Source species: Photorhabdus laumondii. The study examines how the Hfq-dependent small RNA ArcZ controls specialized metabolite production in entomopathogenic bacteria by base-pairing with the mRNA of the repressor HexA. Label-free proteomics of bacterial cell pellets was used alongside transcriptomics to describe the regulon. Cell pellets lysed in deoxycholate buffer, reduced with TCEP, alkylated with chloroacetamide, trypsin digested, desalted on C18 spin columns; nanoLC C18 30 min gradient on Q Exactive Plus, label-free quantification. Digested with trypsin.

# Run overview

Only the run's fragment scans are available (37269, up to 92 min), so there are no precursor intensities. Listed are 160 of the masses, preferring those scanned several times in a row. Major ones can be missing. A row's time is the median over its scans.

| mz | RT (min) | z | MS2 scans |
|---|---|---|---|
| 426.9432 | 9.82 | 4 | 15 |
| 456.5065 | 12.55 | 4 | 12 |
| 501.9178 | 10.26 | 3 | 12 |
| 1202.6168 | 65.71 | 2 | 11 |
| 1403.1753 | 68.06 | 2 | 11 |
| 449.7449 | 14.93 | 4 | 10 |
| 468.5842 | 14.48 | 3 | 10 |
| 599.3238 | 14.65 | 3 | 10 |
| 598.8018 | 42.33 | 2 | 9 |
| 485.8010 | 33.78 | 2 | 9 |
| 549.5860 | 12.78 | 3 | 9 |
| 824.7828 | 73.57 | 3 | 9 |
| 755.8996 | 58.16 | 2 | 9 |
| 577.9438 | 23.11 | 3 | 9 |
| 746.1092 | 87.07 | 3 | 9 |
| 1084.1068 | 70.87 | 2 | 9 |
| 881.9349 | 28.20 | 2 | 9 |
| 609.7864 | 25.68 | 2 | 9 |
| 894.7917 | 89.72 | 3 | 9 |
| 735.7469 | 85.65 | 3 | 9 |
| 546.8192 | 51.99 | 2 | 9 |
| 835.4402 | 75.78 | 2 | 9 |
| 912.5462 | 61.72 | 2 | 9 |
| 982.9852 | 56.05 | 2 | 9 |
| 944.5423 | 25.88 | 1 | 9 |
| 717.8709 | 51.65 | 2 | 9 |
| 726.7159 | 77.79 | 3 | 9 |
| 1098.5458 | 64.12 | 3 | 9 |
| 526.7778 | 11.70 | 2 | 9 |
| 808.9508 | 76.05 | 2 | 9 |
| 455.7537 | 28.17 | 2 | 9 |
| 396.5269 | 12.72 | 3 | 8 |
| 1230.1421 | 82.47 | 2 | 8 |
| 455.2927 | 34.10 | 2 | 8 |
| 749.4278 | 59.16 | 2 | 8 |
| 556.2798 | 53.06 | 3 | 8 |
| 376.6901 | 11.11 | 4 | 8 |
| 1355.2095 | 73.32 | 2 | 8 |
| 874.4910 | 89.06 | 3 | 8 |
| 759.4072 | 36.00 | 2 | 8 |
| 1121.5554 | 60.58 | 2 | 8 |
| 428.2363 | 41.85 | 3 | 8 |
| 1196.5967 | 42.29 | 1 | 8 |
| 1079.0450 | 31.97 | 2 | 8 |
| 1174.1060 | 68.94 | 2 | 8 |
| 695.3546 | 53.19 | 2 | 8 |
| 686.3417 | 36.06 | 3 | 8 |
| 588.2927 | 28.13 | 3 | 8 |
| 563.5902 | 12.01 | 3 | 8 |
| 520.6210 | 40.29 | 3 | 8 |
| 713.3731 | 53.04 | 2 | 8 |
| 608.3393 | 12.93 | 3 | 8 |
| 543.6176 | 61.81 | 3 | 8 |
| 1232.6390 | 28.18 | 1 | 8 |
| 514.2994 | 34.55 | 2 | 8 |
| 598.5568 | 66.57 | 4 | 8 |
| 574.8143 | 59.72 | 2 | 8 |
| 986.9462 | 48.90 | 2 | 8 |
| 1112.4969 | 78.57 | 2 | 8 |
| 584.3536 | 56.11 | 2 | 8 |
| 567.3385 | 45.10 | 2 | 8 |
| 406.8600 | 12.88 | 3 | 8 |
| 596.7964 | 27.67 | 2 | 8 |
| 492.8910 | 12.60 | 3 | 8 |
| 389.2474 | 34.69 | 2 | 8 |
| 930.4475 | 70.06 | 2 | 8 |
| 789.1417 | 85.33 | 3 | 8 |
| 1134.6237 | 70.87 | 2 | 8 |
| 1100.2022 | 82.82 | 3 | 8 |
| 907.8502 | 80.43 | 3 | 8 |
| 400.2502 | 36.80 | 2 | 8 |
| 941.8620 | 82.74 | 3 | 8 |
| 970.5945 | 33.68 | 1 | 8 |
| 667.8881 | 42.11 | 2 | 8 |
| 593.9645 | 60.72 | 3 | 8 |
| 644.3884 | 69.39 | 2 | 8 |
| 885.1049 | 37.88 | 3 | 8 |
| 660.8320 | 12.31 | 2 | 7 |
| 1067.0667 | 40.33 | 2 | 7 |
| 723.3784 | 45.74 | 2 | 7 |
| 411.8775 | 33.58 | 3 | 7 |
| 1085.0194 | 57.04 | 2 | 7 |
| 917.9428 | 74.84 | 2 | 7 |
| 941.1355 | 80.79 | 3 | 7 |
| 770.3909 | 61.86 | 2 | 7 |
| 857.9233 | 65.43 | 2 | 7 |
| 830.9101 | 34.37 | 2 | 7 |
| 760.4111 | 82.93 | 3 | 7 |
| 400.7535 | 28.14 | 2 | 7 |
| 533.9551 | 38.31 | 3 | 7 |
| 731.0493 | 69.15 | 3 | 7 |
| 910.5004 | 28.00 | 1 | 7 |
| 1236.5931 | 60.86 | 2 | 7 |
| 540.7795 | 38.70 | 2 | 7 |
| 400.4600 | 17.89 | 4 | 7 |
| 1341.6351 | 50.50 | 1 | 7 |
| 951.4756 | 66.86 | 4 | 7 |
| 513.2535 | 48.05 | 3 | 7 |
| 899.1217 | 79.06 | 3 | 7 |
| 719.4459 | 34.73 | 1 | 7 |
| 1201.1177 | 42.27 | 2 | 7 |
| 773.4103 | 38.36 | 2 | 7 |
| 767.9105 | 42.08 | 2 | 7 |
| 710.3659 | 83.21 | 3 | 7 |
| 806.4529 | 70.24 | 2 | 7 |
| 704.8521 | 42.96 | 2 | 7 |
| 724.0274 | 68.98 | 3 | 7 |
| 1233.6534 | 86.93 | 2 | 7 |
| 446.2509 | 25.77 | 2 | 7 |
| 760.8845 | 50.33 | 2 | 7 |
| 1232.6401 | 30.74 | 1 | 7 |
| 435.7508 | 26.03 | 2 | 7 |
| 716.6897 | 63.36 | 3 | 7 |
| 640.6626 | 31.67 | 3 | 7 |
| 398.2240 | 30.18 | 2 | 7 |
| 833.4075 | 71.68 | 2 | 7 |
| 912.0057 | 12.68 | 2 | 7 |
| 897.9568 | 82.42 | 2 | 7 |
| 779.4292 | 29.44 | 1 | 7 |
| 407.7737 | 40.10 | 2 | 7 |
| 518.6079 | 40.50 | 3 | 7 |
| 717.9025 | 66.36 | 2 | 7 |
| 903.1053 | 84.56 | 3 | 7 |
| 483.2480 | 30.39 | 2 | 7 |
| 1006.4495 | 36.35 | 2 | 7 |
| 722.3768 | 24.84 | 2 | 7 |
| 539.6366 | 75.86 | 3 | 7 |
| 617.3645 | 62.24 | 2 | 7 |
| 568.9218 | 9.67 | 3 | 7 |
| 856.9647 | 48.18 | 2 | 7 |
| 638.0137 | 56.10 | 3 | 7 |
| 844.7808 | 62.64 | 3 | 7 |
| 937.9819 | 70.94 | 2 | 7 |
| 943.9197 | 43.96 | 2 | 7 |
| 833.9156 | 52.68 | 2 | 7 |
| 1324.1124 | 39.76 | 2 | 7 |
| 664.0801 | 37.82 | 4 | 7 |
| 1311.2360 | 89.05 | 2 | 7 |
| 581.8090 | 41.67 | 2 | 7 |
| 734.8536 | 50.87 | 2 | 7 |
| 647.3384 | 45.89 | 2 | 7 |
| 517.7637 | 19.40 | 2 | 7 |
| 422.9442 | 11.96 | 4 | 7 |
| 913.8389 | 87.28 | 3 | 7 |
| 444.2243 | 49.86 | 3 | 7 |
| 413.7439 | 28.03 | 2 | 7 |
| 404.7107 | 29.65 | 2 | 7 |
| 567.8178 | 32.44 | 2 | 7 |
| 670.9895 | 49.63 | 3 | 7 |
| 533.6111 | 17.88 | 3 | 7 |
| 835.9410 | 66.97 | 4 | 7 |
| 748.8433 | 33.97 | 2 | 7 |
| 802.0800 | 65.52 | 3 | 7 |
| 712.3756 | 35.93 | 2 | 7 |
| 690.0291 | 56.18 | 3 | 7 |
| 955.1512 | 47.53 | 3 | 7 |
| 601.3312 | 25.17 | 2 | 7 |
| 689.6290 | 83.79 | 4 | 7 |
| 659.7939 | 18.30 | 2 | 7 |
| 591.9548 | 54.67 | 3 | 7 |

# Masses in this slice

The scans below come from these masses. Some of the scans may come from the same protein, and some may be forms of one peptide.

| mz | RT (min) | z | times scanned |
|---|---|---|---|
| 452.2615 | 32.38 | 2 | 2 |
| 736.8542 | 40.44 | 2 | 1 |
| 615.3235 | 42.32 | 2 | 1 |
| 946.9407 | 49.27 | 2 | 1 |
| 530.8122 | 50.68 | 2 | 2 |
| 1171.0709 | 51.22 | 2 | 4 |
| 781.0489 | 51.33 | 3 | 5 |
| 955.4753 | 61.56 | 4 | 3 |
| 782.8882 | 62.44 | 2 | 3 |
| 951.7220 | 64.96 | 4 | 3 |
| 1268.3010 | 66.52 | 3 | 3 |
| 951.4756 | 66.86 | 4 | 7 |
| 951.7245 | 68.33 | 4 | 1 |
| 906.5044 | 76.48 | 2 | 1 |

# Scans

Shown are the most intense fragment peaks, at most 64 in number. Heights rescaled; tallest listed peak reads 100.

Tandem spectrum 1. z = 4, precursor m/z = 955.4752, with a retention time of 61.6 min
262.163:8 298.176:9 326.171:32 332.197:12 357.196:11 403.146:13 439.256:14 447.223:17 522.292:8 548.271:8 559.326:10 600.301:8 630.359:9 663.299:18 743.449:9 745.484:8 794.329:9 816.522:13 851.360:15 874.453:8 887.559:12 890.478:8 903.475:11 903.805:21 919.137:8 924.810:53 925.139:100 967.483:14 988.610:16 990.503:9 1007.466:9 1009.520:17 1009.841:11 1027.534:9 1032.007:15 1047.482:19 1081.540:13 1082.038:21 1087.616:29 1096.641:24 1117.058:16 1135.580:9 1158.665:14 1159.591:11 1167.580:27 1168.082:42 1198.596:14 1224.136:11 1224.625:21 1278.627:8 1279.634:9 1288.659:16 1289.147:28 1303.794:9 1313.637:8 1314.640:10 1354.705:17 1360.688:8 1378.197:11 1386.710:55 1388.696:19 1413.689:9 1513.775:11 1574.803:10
Interpreted peaks:
y(5): 559.326
y(6) +A: 630.359
y(7) +L: 743.449
y(8) +M[Oxidation]: 890.478
y(9) +H: 1027.534
y(11) +GN: 1198.596
y(12) +D: 1313.637
y(16)²⁺: 874.453
y(18)²⁺ +GE: 967.483
y(19)²⁺ +E: 1032.007
y(20)²⁺ +V: 1081.540
y(21)²⁺ +A: 1117.058
y(22)²⁺ +T: 1167.580
y(23)²⁺ +I: 1224.136
y(24)²⁺ +E: 1288.659
y(26)²⁺ +PV: 1386.710
y(26)³⁺: 924.810
y(35)³⁺: 1224.625
b(3) +FLA: 332.197
b(4) +D: 447.223
b(5) +T: 548.271
b(6) +D: 663.299
b(7) +M: 794.329
b(8) +G: 851.360
b(10) +PV: 1047.482
y(22)-CH4SO²⁺: 1135.580
y(24)-H2O²⁺: 1279.634
y(26)-CH4SO²⁺: 1354.705
y(26)-NH3²⁺: 1378.197
internal PVE: 326.171
internal ADTD: 403.146
internal PVEI: 439.256
internal PVPVE: 522.292
y(26)³⁺ M+1: 925.139
y(20)²⁺ M+1: 1082.038
y(22)²⁺ M+1: 1168.082
y(24)²⁺ M+1: 1289.147
y(12) M+1: 1314.640
Assignment: FLADTDMGPVPVEITAVEGEHVVVDGNHM[Oxidation]LAGQNLK [secure]
Source protein: Peptidyl-prolyl cis-trans isomerase (GPY51_12355, A0A6L9JK86)

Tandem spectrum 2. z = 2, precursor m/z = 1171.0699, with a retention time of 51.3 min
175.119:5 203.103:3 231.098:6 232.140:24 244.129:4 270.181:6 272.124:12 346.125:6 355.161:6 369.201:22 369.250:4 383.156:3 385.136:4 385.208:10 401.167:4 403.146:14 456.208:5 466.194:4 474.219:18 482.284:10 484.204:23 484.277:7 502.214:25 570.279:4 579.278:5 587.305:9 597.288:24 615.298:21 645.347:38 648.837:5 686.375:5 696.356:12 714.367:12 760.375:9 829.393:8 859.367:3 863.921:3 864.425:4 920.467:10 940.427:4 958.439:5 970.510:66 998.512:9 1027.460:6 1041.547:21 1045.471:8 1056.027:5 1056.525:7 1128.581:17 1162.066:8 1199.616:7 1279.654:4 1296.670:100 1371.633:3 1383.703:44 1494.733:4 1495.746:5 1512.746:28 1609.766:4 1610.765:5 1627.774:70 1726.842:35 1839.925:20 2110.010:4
Interpreted peaks:
y(1) +R: 175.119
y(2) +G: 232.140
y(3) +H: 369.201
y(4) +L: 482.284
y(5) +Y: 645.347
y(6) +D: 760.375
y(8) +PL: 970.510
y(9) +A: 1041.547
y(10) +S: 1128.581
y(11) +A: 1199.616
y(12) +P: 1296.670
y(12)²⁺: 648.837
y(13) +S: 1383.703
y(14) +E: 1512.746
y(15) +D: 1627.774
y(16) +V: 1726.842
y(16)²⁺: 863.921
y(17) +L: 1839.925
y(17)²⁺: 920.467
y(19)²⁺ +GV: 998.512
y(20)²⁺ +D: 1056.027
b(2) +TE: 231.098
b(3) +D: 346.125
b(4) +G: 403.146
b(5) +V: 502.214
b(6) +L: 615.298
b(7) +V: 714.367
b(8) +D: 829.393
b(9) +E: 958.439
b(10) +S: 1045.471
b(14): 1371.633
b(20): 2110.010
y(12)-NH3: 1279.654
y(14)-H2O: 1494.733
y(15)-H2O: 1609.766
b(4)-H2O: 385.136
b(5)-H2O: 484.204
b(6)-H2O: 597.288
b(7)-H2O: 696.356
b(9)-H2O: 940.427
b(10)-H2O: 1027.460
a(2): 203.103
a(5): 474.219
a(6): 587.305
a(7): 686.375
p-H2O²⁺: 1162.066
internal GVL: 270.181
internal DGV: 272.124
internal GVLV: 369.250
internal DGVL: 385.208
internal EDGV: 401.167
y(16)²⁺ M+1: 864.425
y(20)²⁺ M+1: 1056.525
y(14)-H2O M+1: 1495.746
y(15)-H2O M+1: 1610.765
Assignment: TEDGVLVDESPASAPLDYLHGR [secure]
Source protein: Peptidyl-prolyl cis-trans isomerase (GPY51_12355, A0A6L9JK86)

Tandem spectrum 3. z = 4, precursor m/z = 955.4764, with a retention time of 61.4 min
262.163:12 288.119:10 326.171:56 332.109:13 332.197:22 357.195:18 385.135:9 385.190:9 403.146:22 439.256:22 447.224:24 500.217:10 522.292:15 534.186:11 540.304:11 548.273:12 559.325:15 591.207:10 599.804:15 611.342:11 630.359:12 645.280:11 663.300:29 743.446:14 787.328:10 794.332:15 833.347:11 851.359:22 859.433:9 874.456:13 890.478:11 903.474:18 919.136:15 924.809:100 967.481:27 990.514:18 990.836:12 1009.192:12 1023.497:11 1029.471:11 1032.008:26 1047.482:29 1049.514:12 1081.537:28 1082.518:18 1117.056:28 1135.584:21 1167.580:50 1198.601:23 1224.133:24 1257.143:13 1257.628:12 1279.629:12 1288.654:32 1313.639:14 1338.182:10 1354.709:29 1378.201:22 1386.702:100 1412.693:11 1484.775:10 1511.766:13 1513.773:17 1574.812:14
Same precursor as scan 1 and at about the same time. Recurring here: scan 1's y(19)²⁺, y(20)²⁺, y(21)²⁺, y(22)²⁺, y(23)²⁺, y(24)²⁺, y(26)²⁺ and y(26)³⁺.
Interpreted peaks:
y(5): 559.325
y(6) +A: 630.359
y(7) +L: 743.446
y(8) +M[Oxidation]: 890.478
y(11) +GNH: 1198.601
y(11)²⁺: 599.804
y(12) +D: 1313.639
y(13) +V: 1412.693
y(14) +V: 1511.766
y(16)²⁺ +HV: 874.456
y(18)²⁺ +GE: 967.481
y(19)²⁺ +E: 1032.008
y(20)²⁺ +V: 1081.537
y(21)²⁺ +A: 1117.056
y(22)²⁺ +T: 1167.580
y(23)²⁺ +I: 1224.133
y(24)²⁺ +E: 1288.654
y(24)³⁺: 859.433
y(25)²⁺ +V: 1338.182
y(26)²⁺ +P: 1386.702
y(26)³⁺: 924.809
y(28)²⁺ +PV: 1484.775
y(29)³⁺ +G: 1009.192
b(3) +FLA: 332.197
b(4) +D: 447.224
b(5) +T: 548.273
b(6) +D: 663.300
b(7) +M: 794.332
b(8) +G: 851.359
b(10) +PV: 1047.482
y(19)-NH3²⁺: 1023.497
y(22)-CH4SO²⁺: 1135.584
y(24)-H2O²⁺: 1279.629
y(26)-CH4SO²⁺: 1354.709
y(26)-NH3²⁺: 1378.201
b(6)-H2O: 645.280
b(8)-H2O: 833.347
b(10)-H2O: 1029.471
internal ADT: 288.119
internal PVE: 326.171
internal DTD: 332.109
internal MGPV: 385.190
internal ADTD: 403.146
internal PVEI: 439.256
internal PVPVE: 522.292
internal PVEIT: 540.304
internal PVEITA: 611.342
Assignment: FLADTDMGPVPVEITAVEGEHVVVDGNHM[Oxidation]LAGQNLK [secure]
Source protein: Peptidyl-prolyl cis-trans isomerase (GPY51_12355, A0A6L9JK86)

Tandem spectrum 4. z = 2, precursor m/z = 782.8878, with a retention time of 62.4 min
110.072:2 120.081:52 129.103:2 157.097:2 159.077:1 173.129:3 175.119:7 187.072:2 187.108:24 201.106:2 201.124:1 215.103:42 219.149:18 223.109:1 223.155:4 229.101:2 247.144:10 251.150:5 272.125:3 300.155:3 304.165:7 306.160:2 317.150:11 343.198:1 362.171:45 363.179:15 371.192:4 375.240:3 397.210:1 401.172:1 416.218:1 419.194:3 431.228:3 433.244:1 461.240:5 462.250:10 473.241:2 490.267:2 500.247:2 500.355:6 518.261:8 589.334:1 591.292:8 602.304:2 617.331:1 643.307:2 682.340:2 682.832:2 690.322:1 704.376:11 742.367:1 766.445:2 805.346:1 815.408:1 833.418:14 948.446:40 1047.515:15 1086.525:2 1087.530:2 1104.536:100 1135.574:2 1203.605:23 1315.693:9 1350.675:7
Interpreted peaks:
y(1) +R: 175.119
y(2) +M: 306.160
y(3) +G: 363.179
y(4) +V: 462.250
y(5) +E: 591.292
y(6) +L: 704.376
y(7) +E: 833.418
y(8) +D: 948.446
y(9) +V: 1047.515
y(10) +G: 1104.536
y(11) +V: 1203.605
y(11)²⁺: 602.304
y(12) +F: 1350.675
b(2) +DV: 215.103
b(3) +F: 362.171
b(4) +V: 461.240
b(5) +G: 518.261
b(6) +V: 617.331
y(7)-H2O: 815.408
y(10)-H2O: 1086.525
b(5)-H2O: 500.247
a(2): 187.108
a(4): 433.244
a(5): 490.267
a(6): 589.334
internal VG-CO: 129.103
internal VG: 157.097
internal VF-CO: 219.149
internal VF: 247.144
internal GVD: 272.125
internal FVG: 304.165
internal VGVD: 371.192
internal GVDE: 401.172
immonium F: 120.081
y(10)-H2O M+1: 1087.530
Assignment: DVFVGVDELEVGMR [secure]
Source protein: Peptidyl-prolyl cis-trans isomerase (GPY51_12355, A0A6L9JK86)

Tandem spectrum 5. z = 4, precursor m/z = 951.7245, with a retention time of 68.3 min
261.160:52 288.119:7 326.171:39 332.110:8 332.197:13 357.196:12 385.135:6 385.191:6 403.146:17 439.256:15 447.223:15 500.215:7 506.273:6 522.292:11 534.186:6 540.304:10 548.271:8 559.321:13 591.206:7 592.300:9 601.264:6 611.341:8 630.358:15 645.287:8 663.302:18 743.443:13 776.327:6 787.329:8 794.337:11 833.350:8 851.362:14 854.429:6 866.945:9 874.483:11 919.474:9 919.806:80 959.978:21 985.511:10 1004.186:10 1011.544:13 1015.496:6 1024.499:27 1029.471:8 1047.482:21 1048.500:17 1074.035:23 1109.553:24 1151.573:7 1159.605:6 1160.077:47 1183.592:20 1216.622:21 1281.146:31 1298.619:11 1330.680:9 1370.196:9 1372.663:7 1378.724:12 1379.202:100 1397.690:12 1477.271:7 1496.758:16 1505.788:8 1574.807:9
Compared with scan 1, the neutral mass is about 15.00 Da lighter. Shared peaks include that scan's b(5), b(6), b(7), b(8), b(10), y(5), y(6) and y(7). Shifted by that mass, divided by the ion's charge: scan 1's y(11) to 1183.592, y(12) to 1298.619, y(16)²⁺ to 866.945, y(18)²⁺ to 959.978, y(19)²⁺ to 1024.499.
Interpreted peaks:
y(5): 559.321
y(6) +A: 630.358
y(7) +L: 743.443
y(8) +M: 874.483
y(9) +H: 1011.544
y(9)²⁺: 506.273
y(11) +GN[Deamidated]: 1183.592
y(11)²⁺: 592.300
y(12) +D: 1298.619
y(13) +V: 1397.690
y(14) +V: 1496.758
y(16)²⁺ +HV: 866.945
y(18)²⁺ +GE: 959.978
y(19)²⁺ +E: 1024.499
y(20)²⁺ +V: 1074.035
y(21)²⁺ +A: 1109.553
y(22)²⁺ +T: 1160.077
y(23)²⁺ +I: 1216.622
y(24)²⁺ +E: 1281.146
y(24)³⁺: 854.429
y(25)²⁺ +V: 1330.680
y(26)²⁺ +P: 1379.202
y(26)³⁺: 919.806
y(28)²⁺ +PV: 1477.271
y(29)³⁺ +G: 1004.186
b(2) +FL: 261.160
b(3) +A: 332.197
b(4) +D: 447.223
b(5) +T: 548.271
b(6) +D: 663.302
b(7) +M: 794.337
b(8) +G: 851.362
b(10) +PV: 1047.482
y(19)-H2O²⁺: 1015.496
y(22)-NH3²⁺: 1151.573
y(26)-H2O²⁺: 1370.196
b(6)-H2O: 645.287
b(7)-H2O: 776.327
b(8)-H2O: 833.350
b(10)-H2O: 1029.471
internal ADT: 288.119
internal PVE: 326.171
internal DTD: 332.110
internal MGPV: 385.191
internal ADTD: 403.146
internal PVEI: 439.256
internal PVPVE: 522.292
internal PVEIT: 540.304
internal PVEITA: 611.341
b(10) M+1: 1048.500
Assignment: FLADTDMGPVPVEITAVEGEHVVVDGN[Deamidated]HMLAGQNLK [secure]
Source protein: Peptidyl-prolyl cis-trans isomerase (GPY51_12355, A0A6L9JK86)

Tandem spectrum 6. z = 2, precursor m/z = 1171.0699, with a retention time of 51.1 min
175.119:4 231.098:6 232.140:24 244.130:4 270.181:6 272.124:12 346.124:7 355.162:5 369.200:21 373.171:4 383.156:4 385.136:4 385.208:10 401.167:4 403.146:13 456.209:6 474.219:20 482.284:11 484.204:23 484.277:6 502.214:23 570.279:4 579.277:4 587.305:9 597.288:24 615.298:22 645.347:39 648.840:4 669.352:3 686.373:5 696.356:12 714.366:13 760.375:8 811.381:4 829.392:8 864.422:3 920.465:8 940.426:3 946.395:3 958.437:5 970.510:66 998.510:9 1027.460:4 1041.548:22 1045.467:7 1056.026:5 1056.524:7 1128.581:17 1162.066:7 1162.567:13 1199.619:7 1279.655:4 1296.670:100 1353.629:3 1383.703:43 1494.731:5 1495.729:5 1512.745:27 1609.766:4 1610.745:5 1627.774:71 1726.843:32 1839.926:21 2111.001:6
Same precursor as scan 2 and at about the same time. The peaks in common include that scan's y(13), y(14), y(15), y(16), y(17), y(17)²⁺, y(19)²⁺ and y(20)²⁺.
Interpreted peaks:
y(1) +R: 175.119
y(2) +G: 232.140
y(3) +H: 369.200
y(4) +L: 482.284
y(5) +Y: 645.347
y(6) +D: 760.375
y(8) +PL: 970.510
y(9) +A: 1041.548
y(10) +S: 1128.581
y(11) +A: 1199.619
y(12) +P: 1296.670
y(12)²⁺: 648.840
y(13) +S: 1383.703
y(14) +E: 1512.745
y(15) +D: 1627.774
y(16) +V: 1726.843
y(17) +L: 1839.926
y(17)²⁺: 920.465
y(19)²⁺ +GV: 998.510
y(20)²⁺ +D: 1056.026
b(2) +TE: 231.098
b(3) +D: 346.124
b(4) +G: 403.146
b(5) +V: 502.214
b(6) +L: 615.298
b(7) +V: 714.366
b(8) +D: 829.392
b(9) +E: 958.437
b(10) +S: 1045.467
y(12)-NH3: 1279.655
y(14)-H2O: 1494.731
y(14)-NH3: 1495.729
y(15)-H2O: 1609.766
y(15)-NH3: 1610.745
b(4)-H2O: 385.136
b(5)-H2O: 484.204
b(6)-H2O: 597.288
b(7)-H2O: 696.356
b(8)-H2O: 811.381
b(9)-H2O: 940.426
b(10)-H2O: 1027.460
b(14)-H2O: 1353.629
a(5): 474.219
a(6): 587.305
a(7): 686.373
p-H2O²⁺: 1162.066
p-NH3²⁺: 1162.567
internal GVL: 270.181
internal DGV: 272.124
internal DGVL: 385.208
internal EDGV: 401.167
y(20)²⁺ M+1: 1056.524
Assignment: TEDGVLVDESPASAPLDYLHGR [secure]
Source protein: Peptidyl-prolyl cis-trans isomerase (GPY51_12355, A0A6L9JK86)

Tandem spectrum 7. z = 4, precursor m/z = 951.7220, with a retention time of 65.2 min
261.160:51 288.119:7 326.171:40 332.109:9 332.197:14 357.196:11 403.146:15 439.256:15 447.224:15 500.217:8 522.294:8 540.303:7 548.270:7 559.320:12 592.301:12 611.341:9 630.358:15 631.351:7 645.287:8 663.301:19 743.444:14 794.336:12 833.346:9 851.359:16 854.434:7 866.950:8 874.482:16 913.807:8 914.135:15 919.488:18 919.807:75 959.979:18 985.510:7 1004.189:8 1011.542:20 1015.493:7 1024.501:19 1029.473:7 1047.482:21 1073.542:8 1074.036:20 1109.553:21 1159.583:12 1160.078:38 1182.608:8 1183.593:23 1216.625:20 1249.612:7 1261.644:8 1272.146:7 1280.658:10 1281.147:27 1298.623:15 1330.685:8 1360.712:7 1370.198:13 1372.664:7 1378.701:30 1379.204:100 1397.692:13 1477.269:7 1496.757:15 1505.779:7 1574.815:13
Same precursor as scan 5, but 3 min earlier. Shared peaks include scan 5's y(23)²⁺, y(24)²⁺, y(24)³⁺, y(25)²⁺, y(26)²⁺, y(26)³⁺, y(28)²⁺ and y(29)³⁺.
Interpreted peaks:
y(5): 559.320
y(6) +A: 630.358
y(7) +L: 743.444
y(8) +M: 874.482
y(9) +H: 1011.542
y(11) +GN[Deamidated]: 1183.593
y(11)²⁺: 592.301
y(12) +D: 1298.623
y(13) +V: 1397.692
y(14) +V: 1496.757
y(16)²⁺ +HV: 866.950
y(18)²⁺ +GE: 959.979
y(19)²⁺ +E: 1024.501
y(20)²⁺ +V: 1074.036
y(21)²⁺ +A: 1109.553
y(22)²⁺ +T: 1160.078
y(23)²⁺ +I: 1216.625
y(24)²⁺ +E: 1281.147
y(24)³⁺: 854.434
y(25)²⁺ +V: 1330.685
y(26)²⁺ +P: 1379.204
y(26)³⁺: 919.807
y(28)²⁺ +PV: 1477.269
y(29)²⁺ +G: 1505.779
y(29)³⁺: 1004.189
b(2) +FL: 261.160
b(3) +A: 332.197
b(4) +D: 447.224
b(5) +T: 548.270
b(6) +D: 663.301
b(7) +M: 794.336
b(8) +G: 851.359
b(10) +PV: 1047.482
b(13) +PVE: 1372.664
y(19)-H2O²⁺: 1015.493
y(24)-H2O²⁺: 1272.146
y(26)-H2O²⁺: 1370.198
b(6)-H2O: 645.287
b(8)-H2O: 833.346
b(10)-H2O: 1029.473
internal ADT: 288.119
internal PVE: 326.171
internal DTD: 332.109
internal ADTD: 403.146
internal PVEI: 439.256
internal PVPVE: 522.294
internal PVEIT: 540.303
internal PVEITA: 611.341
y(6) M+1: 631.351
Assignment: FLADTDMGPVPVEITAVEGEHVVVDGN[Deamidated]HMLAGQNLK [probable]
Source protein: Peptidyl-prolyl cis-trans isomerase (GPY51_12355, A0A6L9JK86)

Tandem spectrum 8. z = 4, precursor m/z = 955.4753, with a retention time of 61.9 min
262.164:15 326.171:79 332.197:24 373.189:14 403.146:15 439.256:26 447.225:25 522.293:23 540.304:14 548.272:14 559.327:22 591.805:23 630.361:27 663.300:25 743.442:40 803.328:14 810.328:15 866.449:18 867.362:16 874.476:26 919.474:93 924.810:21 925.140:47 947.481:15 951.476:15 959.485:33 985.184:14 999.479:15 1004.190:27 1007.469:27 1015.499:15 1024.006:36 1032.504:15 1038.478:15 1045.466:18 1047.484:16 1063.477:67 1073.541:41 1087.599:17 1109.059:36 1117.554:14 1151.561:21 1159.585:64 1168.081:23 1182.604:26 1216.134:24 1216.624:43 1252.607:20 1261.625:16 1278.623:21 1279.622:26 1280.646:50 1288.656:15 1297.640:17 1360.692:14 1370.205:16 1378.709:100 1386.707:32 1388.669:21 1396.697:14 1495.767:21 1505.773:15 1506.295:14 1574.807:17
Same precursor as scan 1 and at about the same time. A modification may sit on another residue here, which would move the fragments between the two sites. Shared peaks include scan 1's b(3), b(4), b(5), b(6), y(5), y(6) and y(7).
Interpreted peaks:
y(5): 559.327
y(6) +A: 630.361
y(7) +L: 743.442
y(8) +M: 874.476
y(11) +GNH: 1182.604
y(11)²⁺: 591.805
y(12) +D: 1297.640
y(13) +V: 1396.697
y(14) +V: 1495.767
y(16)²⁺ +HV: 866.449
y(18)²⁺ +GE: 959.485
y(19)²⁺ +E: 1024.006
y(20)²⁺ +V: 1073.541
y(21)²⁺ +A: 1109.059
y(22)²⁺ +T: 1159.585
y(23)²⁺ +I: 1216.134
y(24)²⁺ +E: 1280.646
y(26)²⁺ +PV: 1378.709
y(26)³⁺: 919.474
b(3) +FLA: 332.197
b(4) +D: 447.225
b(5) +T: 548.272
b(6) +D: 663.300
b(7) +M[Oxidation]: 810.328
b(8) +G: 867.362
b(10) +PV: 1063.477
b(24)²⁺: 1261.625
y(12)-H2O: 1279.622
y(19)-NH3²⁺: 1015.499
y(26)-NH3²⁺: 1370.205
b(10)-CH4SO: 999.479
b(10)-H2O: 1045.466
internal PVE: 326.171
internal MLAG: 373.189
internal ADTD: 403.146
internal PVEI: 439.256
internal PVPVE: 522.293
internal PVEIT: 540.304
y(23)²⁺ M+1: 1216.624
Assignment: FLADTDM[Oxidation]GPVPVEITAVEGEHVVVDGNHMLAGQNLK [secure]
Source protein: Peptidyl-prolyl cis-trans isomerase (GPY51_12355, A0A6L9JK86)

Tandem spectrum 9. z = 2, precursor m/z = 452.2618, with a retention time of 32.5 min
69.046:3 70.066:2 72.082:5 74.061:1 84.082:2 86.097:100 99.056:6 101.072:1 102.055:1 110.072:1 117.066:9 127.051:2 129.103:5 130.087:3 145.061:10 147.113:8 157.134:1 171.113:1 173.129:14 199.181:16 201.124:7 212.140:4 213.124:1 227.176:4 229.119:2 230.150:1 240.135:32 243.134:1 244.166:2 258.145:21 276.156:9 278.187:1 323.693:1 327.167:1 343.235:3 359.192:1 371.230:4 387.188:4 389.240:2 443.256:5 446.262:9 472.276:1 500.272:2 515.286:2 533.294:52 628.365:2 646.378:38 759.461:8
Interpreted peaks:
y(1) +K: 147.113
y(2) +E: 276.156
y(3) +L: 389.240
y(4) +G: 446.262
y(5) +S: 533.294
y(6) +I: 646.378
y(6)²⁺: 323.693
y(7) +L: 759.461
b(2) +GS: 145.061
b(3) +L: 258.145
b(4) +I: 371.230
b(6) +SG: 515.286
b(7) +L: 628.365
y(1)-H2O: 129.103
y(1)-NH3: 130.087
b(2)-H2O: 127.051
b(3)-H2O: 240.135
a(2): 117.066
a(3): 230.150
a(4): 343.235
p-H2O²⁺: 443.256
internal GL: 171.113
internal SL-CO: 173.129
internal LI-CO: 199.181
internal SL: 201.124
internal LI: 227.176
internal LE: 243.134
internal SGLE: 387.188
immonium K-NH3: 84.082
immonium L/I: 86.097
immonium E: 102.055
Assignment: GSLISGLEK [secure]
Source protein: Peptidyl-prolyl cis-trans isomerase (GPY51_12355, A0A6L9JK86)

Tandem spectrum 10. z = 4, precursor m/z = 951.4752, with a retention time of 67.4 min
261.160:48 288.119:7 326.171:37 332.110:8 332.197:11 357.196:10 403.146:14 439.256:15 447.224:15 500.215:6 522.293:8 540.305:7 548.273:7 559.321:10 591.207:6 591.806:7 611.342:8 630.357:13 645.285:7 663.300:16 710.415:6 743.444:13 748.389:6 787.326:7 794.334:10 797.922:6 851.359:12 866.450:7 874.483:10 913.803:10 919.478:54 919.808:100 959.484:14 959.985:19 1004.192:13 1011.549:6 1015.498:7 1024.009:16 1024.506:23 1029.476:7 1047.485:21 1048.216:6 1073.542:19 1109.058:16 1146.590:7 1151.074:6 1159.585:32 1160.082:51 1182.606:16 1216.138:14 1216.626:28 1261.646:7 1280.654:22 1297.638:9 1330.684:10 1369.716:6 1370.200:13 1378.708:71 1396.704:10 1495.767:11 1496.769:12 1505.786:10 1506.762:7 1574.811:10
Against scan 7, this peptide measures about 0.99 Da lighter. Shared peaks include scan 7's b(7), b(8), b(10), y(5), y(6), y(7), y(8) and y(9). Moved by the same mass, divided by the ion's charge: scan 7's y(11) to 1182.606, y(11)²⁺ to 591.806, y(12) to 1297.638, y(13) to 1396.704, y(14) to 1495.767.
Interpreted peaks:
y(5): 559.321
y(6) +A: 630.357
y(7) +L: 743.444
y(8) +M: 874.483
y(9) +H: 1011.549
y(11) +GN: 1182.606
y(11)²⁺: 591.806
y(12) +D: 1297.638
y(13) +V: 1396.704
y(14) +V: 1495.767
y(14)²⁺: 748.389
y(15)²⁺ +V: 797.922
y(16)²⁺ +H: 866.450
y(18)²⁺ +GE: 959.484
y(19)²⁺ +E: 1024.009
y(20)²⁺ +V: 1073.542
y(21)²⁺ +A: 1109.058
y(22)²⁺ +T: 1159.585
y(24)²⁺ +EI: 1280.654
y(26)²⁺ +PV: 1378.708
y(26)³⁺: 919.478
b(2) +FL: 261.160
b(3) +A: 332.197
b(4) +D: 447.224
b(5) +T: 548.273
b(6) +D: 663.300
b(7) +M: 794.334
b(8) +G: 851.359
b(10) +PV: 1047.485
y(19)-NH3²⁺: 1015.498
y(22)-NH3²⁺: 1151.074
y(26)-NH3²⁺: 1370.200
y(29)-NH3²⁺: 1496.769
b(6)-H2O: 645.285
b(10)-H2O: 1029.476
internal ADT: 288.119
internal PVE: 326.171
internal DTD: 332.110
internal ADTD: 403.146
internal PVEI: 439.256
internal PVPVE: 522.293
internal PVEIT: 540.305
internal PVEITA: 611.342
y(26)³⁺ M+1: 919.808
y(18)²⁺ M+1: 959.985
y(19)²⁺ M+1: 1024.506
y(22)²⁺ M+1: 1160.082
Assignment: FLADTDMGPVPVEITAVEGEHVVVDGNHMLAGQNLK [secure]
Source protein: Peptidyl-prolyl cis-trans isomerase (GPY51_12355, A0A6L9JK86)

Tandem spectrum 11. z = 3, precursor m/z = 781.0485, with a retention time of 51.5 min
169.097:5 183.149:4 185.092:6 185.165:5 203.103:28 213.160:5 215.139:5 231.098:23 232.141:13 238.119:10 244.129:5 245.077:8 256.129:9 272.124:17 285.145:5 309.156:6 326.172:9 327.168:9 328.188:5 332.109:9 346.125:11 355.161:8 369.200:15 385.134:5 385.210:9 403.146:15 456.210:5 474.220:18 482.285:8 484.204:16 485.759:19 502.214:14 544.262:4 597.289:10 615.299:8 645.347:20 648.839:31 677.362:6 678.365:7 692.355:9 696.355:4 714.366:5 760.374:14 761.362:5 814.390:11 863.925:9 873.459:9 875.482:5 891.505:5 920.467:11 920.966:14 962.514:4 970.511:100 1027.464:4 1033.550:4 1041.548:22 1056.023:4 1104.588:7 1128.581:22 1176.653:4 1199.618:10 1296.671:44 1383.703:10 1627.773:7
Same neutral mass as scan 2, in a different charge state and at about the same time. Shared peaks include scan 2's y(11), y(12), y(12)²⁺, y(13), y(15), y(16)²⁺, y(17)²⁺ and y(20)²⁺.
Interpreted peaks:
y(2) +GR: 232.141
y(3) +H: 369.200
y(4) +L: 482.285
y(5) +Y: 645.347
y(6) +D: 760.374
y(7) +L: 873.459
y(8) +P: 970.511
y(8)²⁺: 485.759
y(9) +A: 1041.548
y(10) +S: 1128.581
y(11) +A: 1199.618
y(12) +P: 1296.671
y(12)²⁺: 648.839
y(13) +S: 1383.703
y(13)²⁺: 692.355
y(15) +DE: 1627.773
y(15)²⁺: 814.390
y(16)²⁺ +V: 863.925
y(17)²⁺ +L: 920.467
y(20)²⁺ +DGV: 1056.023
b(2) +TE: 231.098
b(3) +D: 346.125
b(4) +G: 403.146
b(5) +V: 502.214
b(6) +L: 615.299
b(7) +V: 714.366
b(4)-H2O: 385.134
b(5)-H2O: 484.204
b(6)-H2O: 597.289
b(7)-H2O: 696.355
b(10)-H2O: 1027.464
a(2): 203.103
a(5): 474.220
internal PA: 169.097
internal SP: 185.092
internal VL-CO: 185.165
internal VL: 213.160
internal SPA-H2O: 238.119
internal ED: 245.077
internal SPA: 256.129
internal DGV: 272.124
internal PLD: 326.172
internal PASA: 327.168
internal LVD: 328.188
internal DES: 332.109
internal DGVL: 385.210
y(17)²⁺ M+1: 920.966
Assignment: TEDGVLVDESPASAPLDYLHGR [secure]
Source protein: Peptidyl-prolyl cis-trans isomerase (GPY51_12355, A0A6L9JK86)

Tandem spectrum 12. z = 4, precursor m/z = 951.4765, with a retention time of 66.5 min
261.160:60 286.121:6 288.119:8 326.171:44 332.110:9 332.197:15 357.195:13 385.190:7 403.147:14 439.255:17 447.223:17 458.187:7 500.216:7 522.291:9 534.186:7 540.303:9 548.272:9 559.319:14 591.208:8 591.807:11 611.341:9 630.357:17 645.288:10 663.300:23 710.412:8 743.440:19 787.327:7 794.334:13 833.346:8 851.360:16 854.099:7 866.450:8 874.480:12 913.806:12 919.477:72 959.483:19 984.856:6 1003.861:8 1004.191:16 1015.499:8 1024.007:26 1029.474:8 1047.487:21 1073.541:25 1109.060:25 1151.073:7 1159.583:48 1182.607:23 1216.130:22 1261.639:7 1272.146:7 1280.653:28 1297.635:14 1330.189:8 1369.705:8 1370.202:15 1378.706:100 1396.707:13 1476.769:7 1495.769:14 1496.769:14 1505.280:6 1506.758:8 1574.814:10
The same precursor as scan 10. Shared peaks include that scan's y(18)²⁺, y(19)²⁺, y(20)²⁺, y(21)²⁺, y(22)²⁺, y(24)²⁺, y(26)²⁺ and y(26)³⁺.
Interpreted peaks:
y(5): 559.319
y(6) +A: 630.357
y(7) +L: 743.440
y(8) +M: 874.480
y(11) +GNH: 1182.607
y(11)²⁺: 591.807
y(12) +D: 1297.635
y(13) +V: 1396.707
y(14) +V: 1495.769
y(16)²⁺ +HV: 866.450
y(18)²⁺ +GE: 959.483
y(19)²⁺ +E: 1024.007
y(20)²⁺ +V: 1073.541
y(21)²⁺ +A: 1109.060
y(22)²⁺ +T: 1159.583
y(23)²⁺ +I: 1216.130
y(24)²⁺ +E: 1280.653
y(24)³⁺: 854.099
y(25)²⁺ +V: 1330.189
y(26)²⁺ +P: 1378.706
y(26)³⁺: 919.477
y(28)²⁺ +PV: 1476.769
y(28)³⁺: 984.856
y(29)²⁺ +G: 1505.280
y(29)³⁺: 1003.861
b(2) +FL: 261.160
b(3) +A: 332.197
b(4) +D: 447.223
b(5) +T: 548.272
b(6) +D: 663.300
b(7) +M: 794.334
b(8) +G: 851.360
b(10) +PV: 1047.487
y(19)-NH3²⁺: 1015.499
y(22)-NH3²⁺: 1151.073
y(24)-NH3²⁺: 1272.146
y(26)-H2O²⁺: 1369.705
y(26)-NH3²⁺: 1370.202
y(29)-NH3²⁺: 1496.769
b(6)-H2O: 645.288
b(8)-H2O: 833.346
b(10)-H2O: 1029.474
internal MGP: 286.121
internal ADT: 288.119
internal PVE: 326.171
internal DTD: 332.110
internal MGPV: 385.190
internal ADTD: 403.147
internal PVEI: 439.255
internal PVPVE: 522.291
internal PVEIT: 540.303
internal PVEITA: 611.341
y(29)³⁺ M+1: 1004.191
Assignment: FLADTDMGPVPVEITAVEGEHVVVDGNHMLAGQNLK [secure]
Source protein: Peptidyl-prolyl cis-trans isomerase (GPY51_12355, A0A6L9JK86)

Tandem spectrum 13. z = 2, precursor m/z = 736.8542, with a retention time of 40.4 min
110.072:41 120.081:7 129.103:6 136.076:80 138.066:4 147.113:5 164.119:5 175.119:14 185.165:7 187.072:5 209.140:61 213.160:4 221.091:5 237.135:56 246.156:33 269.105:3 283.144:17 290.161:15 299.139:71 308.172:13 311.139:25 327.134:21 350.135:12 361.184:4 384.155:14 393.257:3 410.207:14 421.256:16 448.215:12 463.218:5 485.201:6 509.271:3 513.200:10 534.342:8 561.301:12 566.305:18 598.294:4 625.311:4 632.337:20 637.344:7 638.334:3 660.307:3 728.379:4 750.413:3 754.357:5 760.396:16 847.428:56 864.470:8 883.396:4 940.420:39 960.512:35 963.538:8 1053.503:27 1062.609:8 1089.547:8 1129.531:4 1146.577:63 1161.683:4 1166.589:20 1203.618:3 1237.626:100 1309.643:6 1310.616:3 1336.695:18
Interpreted peaks:
y(1) +R: 175.119
y(2) +A: 246.156
y(3) +D: 361.184
y(4) +S: 448.215
y(5) +L: 561.301
y(6) +A: 632.337
y(7) +Q: 760.396
y(8) +S: 847.428
y(9) +L: 960.512
y(10) +E: 1089.547
y(11) +G: 1146.577
y(12) +Y: 1309.643
b(2) +YY: 327.134
b(3) +G: 384.155
b(4) +E: 513.200
a(2): 299.139
a(4): 485.201
internal GE: 187.072
internal YG: 221.091
internal YGE: 350.135
internal YGEL: 463.218
immonium Y: 136.076
Assignment: YYGELSQALSDAR [secure]
Source protein: SMI1/KNR4 family protein (GPY51_24140, A0A6L9JR64)

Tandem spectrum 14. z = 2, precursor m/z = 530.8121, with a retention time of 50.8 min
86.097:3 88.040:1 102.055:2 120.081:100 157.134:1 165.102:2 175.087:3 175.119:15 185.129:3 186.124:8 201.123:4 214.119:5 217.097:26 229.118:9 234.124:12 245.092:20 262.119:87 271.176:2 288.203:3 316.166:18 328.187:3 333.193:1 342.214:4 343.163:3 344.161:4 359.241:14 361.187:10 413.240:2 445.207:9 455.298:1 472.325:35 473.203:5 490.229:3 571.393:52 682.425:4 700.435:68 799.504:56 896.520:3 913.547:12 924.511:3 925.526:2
Interpreted peaks:
y(1) +R: 175.119
y(2) +I: 288.203
y(3) +A: 359.241
y(4) +I: 472.325
y(5) +V: 571.393
y(6) +E: 700.435
y(7) +V: 799.504
y(8) +N: 913.547
b(2) +FN: 262.119
b(3) +V: 361.187
b(4) +E: 490.229
y(2)-NH3: 271.176
y(3)-NH3: 342.214
y(4)-NH3: 455.298
y(6)-H2O: 682.425
y(8)-NH3: 896.520
b(2)-NH3: 245.092
b(3)-NH3: 344.161
b(4)-NH3: 473.203
a(2): 234.124
a(3): 333.193
internal IA-CO: 157.134
internal IA: 185.129
internal NV-CO: 186.124
internal VE-CO: 201.123
internal NV: 214.119
internal VE: 229.118
internal VEV: 328.187
internal NVE: 343.163
internal EVIA: 413.240
immonium L/I: 86.097
immonium E: 102.055
immonium F: 120.081
Assignment: FNVEVIAIR [secure]
Source protein: Peptidyl-prolyl cis-trans isomerase (GPY51_12355, A0A6L9JK86)

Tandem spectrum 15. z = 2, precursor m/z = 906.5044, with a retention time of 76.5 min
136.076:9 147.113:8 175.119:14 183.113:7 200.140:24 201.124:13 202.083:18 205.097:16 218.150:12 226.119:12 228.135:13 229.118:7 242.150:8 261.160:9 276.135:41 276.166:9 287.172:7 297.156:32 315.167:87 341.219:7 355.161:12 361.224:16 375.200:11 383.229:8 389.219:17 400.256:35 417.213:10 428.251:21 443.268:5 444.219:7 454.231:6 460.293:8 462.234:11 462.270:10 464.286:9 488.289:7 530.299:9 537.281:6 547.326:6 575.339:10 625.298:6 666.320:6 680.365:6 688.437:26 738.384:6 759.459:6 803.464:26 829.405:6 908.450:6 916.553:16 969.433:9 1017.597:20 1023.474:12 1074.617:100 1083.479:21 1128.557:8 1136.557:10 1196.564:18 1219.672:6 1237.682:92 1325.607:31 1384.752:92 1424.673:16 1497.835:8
Interpreted peaks:
y(1) +R: 175.119
y(2) +T: 276.166
y(4) +SV: 462.270
y(6) +LL: 688.437
y(7) +D: 803.464
y(8) +I: 916.553
y(9) +T: 1017.597
y(10) +G: 1074.617
y(12) +FY: 1384.752
y(13) +I: 1497.835
b(2) +IS: 201.124
b(3) +N: 315.167
b(4) +I: 428.251
b(6) +FY: 738.384
b(2)-H2O: 183.113
b(3)-H2O: 297.156
a(3): 287.172
a(4): 400.256
internal NI-CO: 200.140
internal SN: 202.083
internal NI: 228.135
internal ID: 229.118
internal IF: 261.160
internal NIF: 375.200
internal SNIF: 462.234
immonium Y: 136.076
Assignment: ISNIFYGTIDLLSVTR [secure]
Source protein: SMI1/KNR4 family protein (GPY51_24140, A0A6L9JR64)
Another precursor seems to contribute: FGALVELNC[Carbamidomethyl]ETDFVAK (2+, m/z 906.95): y(1) 147.113, b(2) 205.097, y(2) 218.150, b(3) 276.135, b(4) 389.219, y(4) 464.286, b(5) 488.289, y(6) 680.365, y(8) 969.433, y(9) 1083.479, y(10) 1196.564, y(11) 1325.607, y(12) 1424.673

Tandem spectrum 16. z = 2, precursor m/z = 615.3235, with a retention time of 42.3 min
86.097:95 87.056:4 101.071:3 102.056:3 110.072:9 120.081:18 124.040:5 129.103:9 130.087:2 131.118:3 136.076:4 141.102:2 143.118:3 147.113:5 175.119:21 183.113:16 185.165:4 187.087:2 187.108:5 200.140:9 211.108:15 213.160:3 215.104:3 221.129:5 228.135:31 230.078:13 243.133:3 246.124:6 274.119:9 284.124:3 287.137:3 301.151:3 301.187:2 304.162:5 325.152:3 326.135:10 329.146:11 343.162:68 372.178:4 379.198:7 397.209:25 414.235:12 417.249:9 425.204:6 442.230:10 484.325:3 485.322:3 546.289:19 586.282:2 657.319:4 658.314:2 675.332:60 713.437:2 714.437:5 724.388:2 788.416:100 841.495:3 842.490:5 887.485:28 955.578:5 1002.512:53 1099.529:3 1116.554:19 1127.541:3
Interpreted peaks:
y(1) +R: 175.119
y(2) +E: 304.162
y(3) +I: 417.249
y(4) +E: 546.289
y(5) +E: 675.332
y(6) +I: 788.416
y(7) +V: 887.485
y(8) +D: 1002.512
y(9) +N: 1116.554
b(2) +LN: 228.135
b(3) +D: 343.162
b(4) +V: 442.230
y(2)-NH3: 287.137
y(5)-H2O: 657.319
y(9)-NH3: 1099.529
b(2)-NH3: 211.108
b(3)-H2O: 325.152
b(3)-NH3: 326.135
b(4)-NH3: 425.204
a(2): 200.140
a(4): 414.235
internal VI-CO: 185.165
internal DV-CO: 187.108
internal VI: 213.160
internal DV: 215.104
internal ND: 230.078
internal IE: 243.133
internal NDV: 329.146
internal IEE: 372.178
immonium L/I: 86.097
immonium N: 87.056
immonium E: 102.056
y(5)-H2O M+1: 658.314
Assignment: LNDVIEEIER [secure]
Source protein: SMI1/KNR4 family protein (GPY51_24140, A0A6L9JR64)

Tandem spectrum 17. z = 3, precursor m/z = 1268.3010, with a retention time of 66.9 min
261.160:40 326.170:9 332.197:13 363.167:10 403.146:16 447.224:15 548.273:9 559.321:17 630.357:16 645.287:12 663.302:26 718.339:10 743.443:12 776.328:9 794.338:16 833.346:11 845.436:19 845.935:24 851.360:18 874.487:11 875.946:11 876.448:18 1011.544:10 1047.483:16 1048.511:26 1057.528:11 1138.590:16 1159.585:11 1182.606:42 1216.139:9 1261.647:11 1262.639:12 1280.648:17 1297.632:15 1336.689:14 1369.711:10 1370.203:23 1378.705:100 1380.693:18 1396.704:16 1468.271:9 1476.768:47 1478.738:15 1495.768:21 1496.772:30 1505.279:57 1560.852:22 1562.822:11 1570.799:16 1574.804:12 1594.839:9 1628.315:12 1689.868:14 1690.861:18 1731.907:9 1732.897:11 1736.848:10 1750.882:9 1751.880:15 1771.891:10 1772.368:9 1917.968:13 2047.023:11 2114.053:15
Same neutral mass as scan 12, at another charge and at about the same time. The peaks in common include that scan's y(12), y(13), y(14), y(22)²⁺, y(24)²⁺, y(26)²⁺, y(28)²⁺ and y(29)²⁺.
Interpreted peaks:
y(5): 559.321
y(6) +A: 630.357
y(7) +L: 743.443
y(8) +M: 874.487
y(9) +H: 1011.544
y(11) +GN: 1182.606
y(12) +D: 1297.632
y(13) +V: 1396.704
y(14) +V: 1495.768
y(15) +V: 1594.839
y(16) +H: 1731.907
y(18) +GE: 1917.968
y(19) +E: 2047.023
y(22)²⁺ +TAV: 1159.585
y(24)²⁺ +EI: 1280.648
y(26)²⁺ +PV: 1378.705
y(28)²⁺ +PV: 1476.768
y(29)²⁺ +G: 1505.279
y(30)²⁺ +M: 1570.799
y(31)²⁺ +D: 1628.315
b(2) +FL: 261.160
b(3) +A: 332.197
b(4) +D: 447.224
b(5) +T: 548.273
b(6) +D: 663.302
b(7) +M: 794.338
b(8) +G: 851.360
b(10) +PV: 1047.483
b(34)²⁺: 1772.368
y(14)-NH3: 1478.738
y(26)-H2O²⁺: 1369.711
y(26)-NH3²⁺: 1370.203
y(29)-NH3²⁺: 1496.772
b(6)-H2O: 645.287
b(7)-H2O: 776.328
b(8)-H2O: 833.346
internal PVE: 326.170
internal ADTD: 403.146
y(16) M+1: 1732.897
Assignment: FLADTDMGPVPVEITAVEGEHVVVDGNHMLAGQNLK [secure]
Source protein: Peptidyl-prolyl cis-trans isomerase (GPY51_12355, A0A6L9JK86)

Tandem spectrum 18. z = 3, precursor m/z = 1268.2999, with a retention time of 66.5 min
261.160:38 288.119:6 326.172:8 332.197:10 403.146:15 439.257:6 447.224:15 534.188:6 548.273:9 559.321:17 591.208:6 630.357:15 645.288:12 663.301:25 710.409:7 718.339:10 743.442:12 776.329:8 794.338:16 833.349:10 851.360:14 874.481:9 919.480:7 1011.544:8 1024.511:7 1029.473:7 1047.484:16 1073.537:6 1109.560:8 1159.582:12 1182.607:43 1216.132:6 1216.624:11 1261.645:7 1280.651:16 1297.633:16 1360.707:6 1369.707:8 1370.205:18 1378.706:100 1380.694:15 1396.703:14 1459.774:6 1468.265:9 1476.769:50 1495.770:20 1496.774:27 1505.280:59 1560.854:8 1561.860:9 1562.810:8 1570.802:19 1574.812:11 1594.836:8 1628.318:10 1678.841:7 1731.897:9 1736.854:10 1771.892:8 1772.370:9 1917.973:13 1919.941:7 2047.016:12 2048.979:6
Same neutral mass as scan 12, in a different charge state and at about the same time. Shared peaks include that scan's y(14), y(20)²⁺, y(22)²⁺, y(23)²⁺, y(24)²⁺, y(26)²⁺, y(28)²⁺ and y(29)²⁺.
Interpreted peaks:
y(5): 559.321
y(6) +A: 630.357
y(7) +L: 743.442
y(8) +M: 874.481
y(9) +H: 1011.544
y(11) +GN: 1182.607
y(12) +D: 1297.633
y(13) +V: 1396.703
y(14) +V: 1495.770
y(15) +V: 1594.836
y(16) +H: 1731.897
y(18) +GE: 1917.973
y(19) +E: 2047.016
y(20)²⁺ +V: 1073.537
y(22)²⁺ +TA: 1159.582
y(23)²⁺ +I: 1216.132
y(24)²⁺ +E: 1280.651
y(26)²⁺ +PV: 1378.706
y(28)²⁺ +PV: 1476.769
y(29)²⁺ +G: 1505.280
y(30)²⁺ +M: 1570.802
y(31)²⁺ +D: 1628.318
y(32)²⁺ +T: 1678.841
b(2) +FL: 261.160
b(3) +A: 332.197
b(4) +D: 447.224
b(5) +T: 548.273
b(6) +D: 663.301
b(7) +M: 794.338
b(8) +G: 851.360
b(10) +PV: 1047.484
b(34)²⁺: 1772.370
y(26)-H2O²⁺: 1369.707
y(26)-NH3²⁺: 1370.205
y(28)-NH3²⁺: 1468.265
y(29)-NH3²⁺: 1496.774
b(6)-H2O: 645.288
b(7)-H2O: 776.329
b(8)-H2O: 833.349
b(10)-H2O: 1029.473
internal ADT: 288.119
internal PVE: 326.172
internal ADTD: 403.146
internal PVEI: 439.257
y(23)²⁺ M+1: 1216.624
Assignment: FLADTDMGPVPVEITAVEGEHVVVDGNHMLAGQNLK [secure]
Source protein: Peptidyl-prolyl cis-trans isomerase (GPY51_12355, A0A6L9JK86)

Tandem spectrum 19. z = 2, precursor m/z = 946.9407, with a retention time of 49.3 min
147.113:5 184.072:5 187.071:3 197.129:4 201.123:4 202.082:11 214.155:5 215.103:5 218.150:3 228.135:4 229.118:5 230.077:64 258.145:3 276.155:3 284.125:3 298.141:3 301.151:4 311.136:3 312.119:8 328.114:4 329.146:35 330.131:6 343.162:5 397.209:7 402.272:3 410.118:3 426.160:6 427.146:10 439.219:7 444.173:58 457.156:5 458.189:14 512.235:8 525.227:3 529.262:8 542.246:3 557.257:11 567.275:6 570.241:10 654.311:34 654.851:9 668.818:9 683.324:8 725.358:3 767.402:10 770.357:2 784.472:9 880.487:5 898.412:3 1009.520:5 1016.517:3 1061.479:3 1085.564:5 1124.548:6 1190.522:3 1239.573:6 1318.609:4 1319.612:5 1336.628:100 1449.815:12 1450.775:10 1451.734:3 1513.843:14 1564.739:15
Interpreted peaks:
y(1) +K: 147.113
y(2) +E: 276.155
y(3) +Y: 439.219
y(4) +Q: 567.275
y(8): 1009.520
y(9) +D: 1124.548
y(11) +PD: 1336.628
y(11)²⁺: 668.818
y(12)²⁺ +L: 725.358
y(13) +D: 1564.739
b(2) +ND: 230.077
b(3) +V: 329.146
b(4) +D: 444.173
b(5) +L: 557.257
b(6) +P: 654.311
b(11): 1239.573
y(2)-H2O: 258.145
y(11)-H2O: 1318.609
y(11)-NH3: 1319.612
b(3)-H2O: 311.136
b(3)-NH3: 312.119
b(4)-H2O: 426.160
b(4)-NH3: 427.146
a(2): 202.082
a(3): 301.151
a(5): 529.262
internal IS: 201.123
internal DV: 215.103
internal DL: 229.118
internal PDD: 328.114
internal DVD: 330.131
internal PDDE: 457.156
internal PDDEL: 570.241
internal PDDELI: 683.324
Assignment: NDVDLPDDELISQYEK [secure]
Source protein: SMI1/KNR4 family protein (GPY51_24140, A0A6L9JR64)

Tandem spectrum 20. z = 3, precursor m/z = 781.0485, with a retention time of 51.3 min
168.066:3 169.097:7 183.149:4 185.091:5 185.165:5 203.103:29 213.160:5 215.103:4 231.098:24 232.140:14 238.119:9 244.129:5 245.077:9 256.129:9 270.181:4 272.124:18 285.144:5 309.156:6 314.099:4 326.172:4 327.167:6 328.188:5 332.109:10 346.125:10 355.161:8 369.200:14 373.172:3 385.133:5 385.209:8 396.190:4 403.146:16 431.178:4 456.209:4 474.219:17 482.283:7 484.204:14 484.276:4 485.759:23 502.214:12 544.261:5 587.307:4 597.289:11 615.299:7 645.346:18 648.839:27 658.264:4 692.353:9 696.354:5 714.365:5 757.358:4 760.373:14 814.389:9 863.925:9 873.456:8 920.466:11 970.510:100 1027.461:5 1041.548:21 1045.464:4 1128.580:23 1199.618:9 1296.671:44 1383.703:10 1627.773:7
Same precursor as scan 11 and at about the same time. Recurring here: scan 11's y(12), y(12)²⁺, y(13), y(13)²⁺, y(15), y(15)²⁺, y(16)²⁺ and y(17)²⁺.
Interpreted peaks:
y(2) +GR: 232.140
y(3) +H: 369.200
y(4) +L: 482.283
y(5) +Y: 645.346
y(6) +D: 760.373
y(7) +L: 873.456
y(8) +P: 970.510
y(8)²⁺: 485.759
y(9) +A: 1041.548
y(10) +S: 1128.580
y(11) +A: 1199.618
y(12) +P: 1296.671
y(12)²⁺: 648.839
y(13) +S: 1383.703
y(13)²⁺: 692.353
y(15) +DE: 1627.773
y(15)²⁺: 814.389
y(16)²⁺ +V: 863.925
y(17)²⁺ +L: 920.466
b(2) +TE: 231.098
b(3) +D: 346.125
b(4) +G: 403.146
b(5) +V: 502.214
b(6) +L: 615.299
b(7) +V: 714.365
b(10) +DES: 1045.464
b(4)-H2O: 385.133
b(5)-H2O: 484.204
b(6)-H2O: 597.289
b(7)-H2O: 696.354
b(10)-H2O: 1027.461
a(2): 203.103
a(5): 474.219
a(6): 587.307
internal PA: 169.097
internal SP: 185.091
internal VL-CO: 185.165
internal VL: 213.160
internal VD: 215.103
internal SPA-H2O: 238.119
internal ED: 245.077
internal SPA: 256.129
internal GVL: 270.181
internal DGV: 272.124
internal DES-H2O: 314.099
internal PLD: 326.172
internal PASA: 327.167
internal LVD: 328.188
internal DES: 332.109
internal DGVL: 385.209
internal VDES: 431.178
Assignment: TEDGVLVDESPASAPLDYLHGR [secure]
Source protein: Peptidyl-prolyl cis-trans isomerase (GPY51_12355, A0A6L9JK86)

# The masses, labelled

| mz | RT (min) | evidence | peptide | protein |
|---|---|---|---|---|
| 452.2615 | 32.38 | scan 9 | GSLISGLEK | Peptidyl-prolyl cis-trans isomerase (A0A6L9JK86) |
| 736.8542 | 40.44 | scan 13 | YYGELSQALSDAR | SMI1/KNR4 family protein (A0A6L9JR64) |
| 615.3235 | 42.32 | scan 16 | LNDVIEEIER | SMI1/KNR4 family protein (A0A6L9JR64) |
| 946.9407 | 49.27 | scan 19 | NDVDLPDDELISQYEK | SMI1/KNR4 family protein (A0A6L9JR64) |
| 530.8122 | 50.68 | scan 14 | FNVEVIAIR | Peptidyl-prolyl cis-trans isomerase (A0A6L9JK86) |
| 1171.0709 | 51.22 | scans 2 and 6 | TEDGVLVDESPASAPLDYLHGR | Peptidyl-prolyl cis-trans isomerase (A0A6L9JK86) |
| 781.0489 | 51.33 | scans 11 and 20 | TEDGVLVDESPASAPLDYLHGR | Peptidyl-prolyl cis-trans isomerase (A0A6L9JK86) |
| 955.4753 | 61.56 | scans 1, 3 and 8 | FLADTDMGPVPVEITAVEGEHVVVDGNHM[Oxidation]LAGQNLK | Peptidyl-prolyl cis-trans isomerase (A0A6L9JK86) |
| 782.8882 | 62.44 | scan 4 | DVFVGVDELEVGMR | Peptidyl-prolyl cis-trans isomerase (A0A6L9JK86) |
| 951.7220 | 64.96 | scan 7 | FLADTDMGPVPVEITAVEGEHVVVDGN[Deamidated]HMLAGQNLK | Peptidyl-prolyl cis-trans isomerase (A0A6L9JK86) |
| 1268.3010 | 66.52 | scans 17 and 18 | FLADTDMGPVPVEITAVEGEHVVVDGNHMLAGQNLK | Peptidyl-prolyl cis-trans isomerase (A0A6L9JK86) |
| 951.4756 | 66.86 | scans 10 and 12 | FLADTDMGPVPVEITAVEGEHVVVDGNHMLAGQNLK | Peptidyl-prolyl cis-trans isomerase (A0A6L9JK86) |
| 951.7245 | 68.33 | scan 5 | FLADTDMGPVPVEITAVEGEHVVVDGN[Deamidated]HMLAGQNLK | Peptidyl-prolyl cis-trans isomerase (A0A6L9JK86) |
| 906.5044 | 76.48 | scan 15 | ISNIFYGTIDLLSVTR | SMI1/KNR4 family protein (A0A6L9JR64) |

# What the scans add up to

- Scans 1, 2, 3, 4, 5, 6, 7, 8, 9, 10, 11, 12, 14, 17, 18 and 20: 5 peptides of Peptidyl-prolyl cis-trans isomerase (GPY51_12355, A0A6L9JK86). These scans cover residues 17-47 and 82-140 of its 190 residues.
- Scans 13, 15, 16 and 19: 4 peptides of SMI1/KNR4 family protein (GPY51_24140, A0A6L9JR64). These scans cover residues 5-14, 21-36, 53-68 and 72-84 of its 139 residues.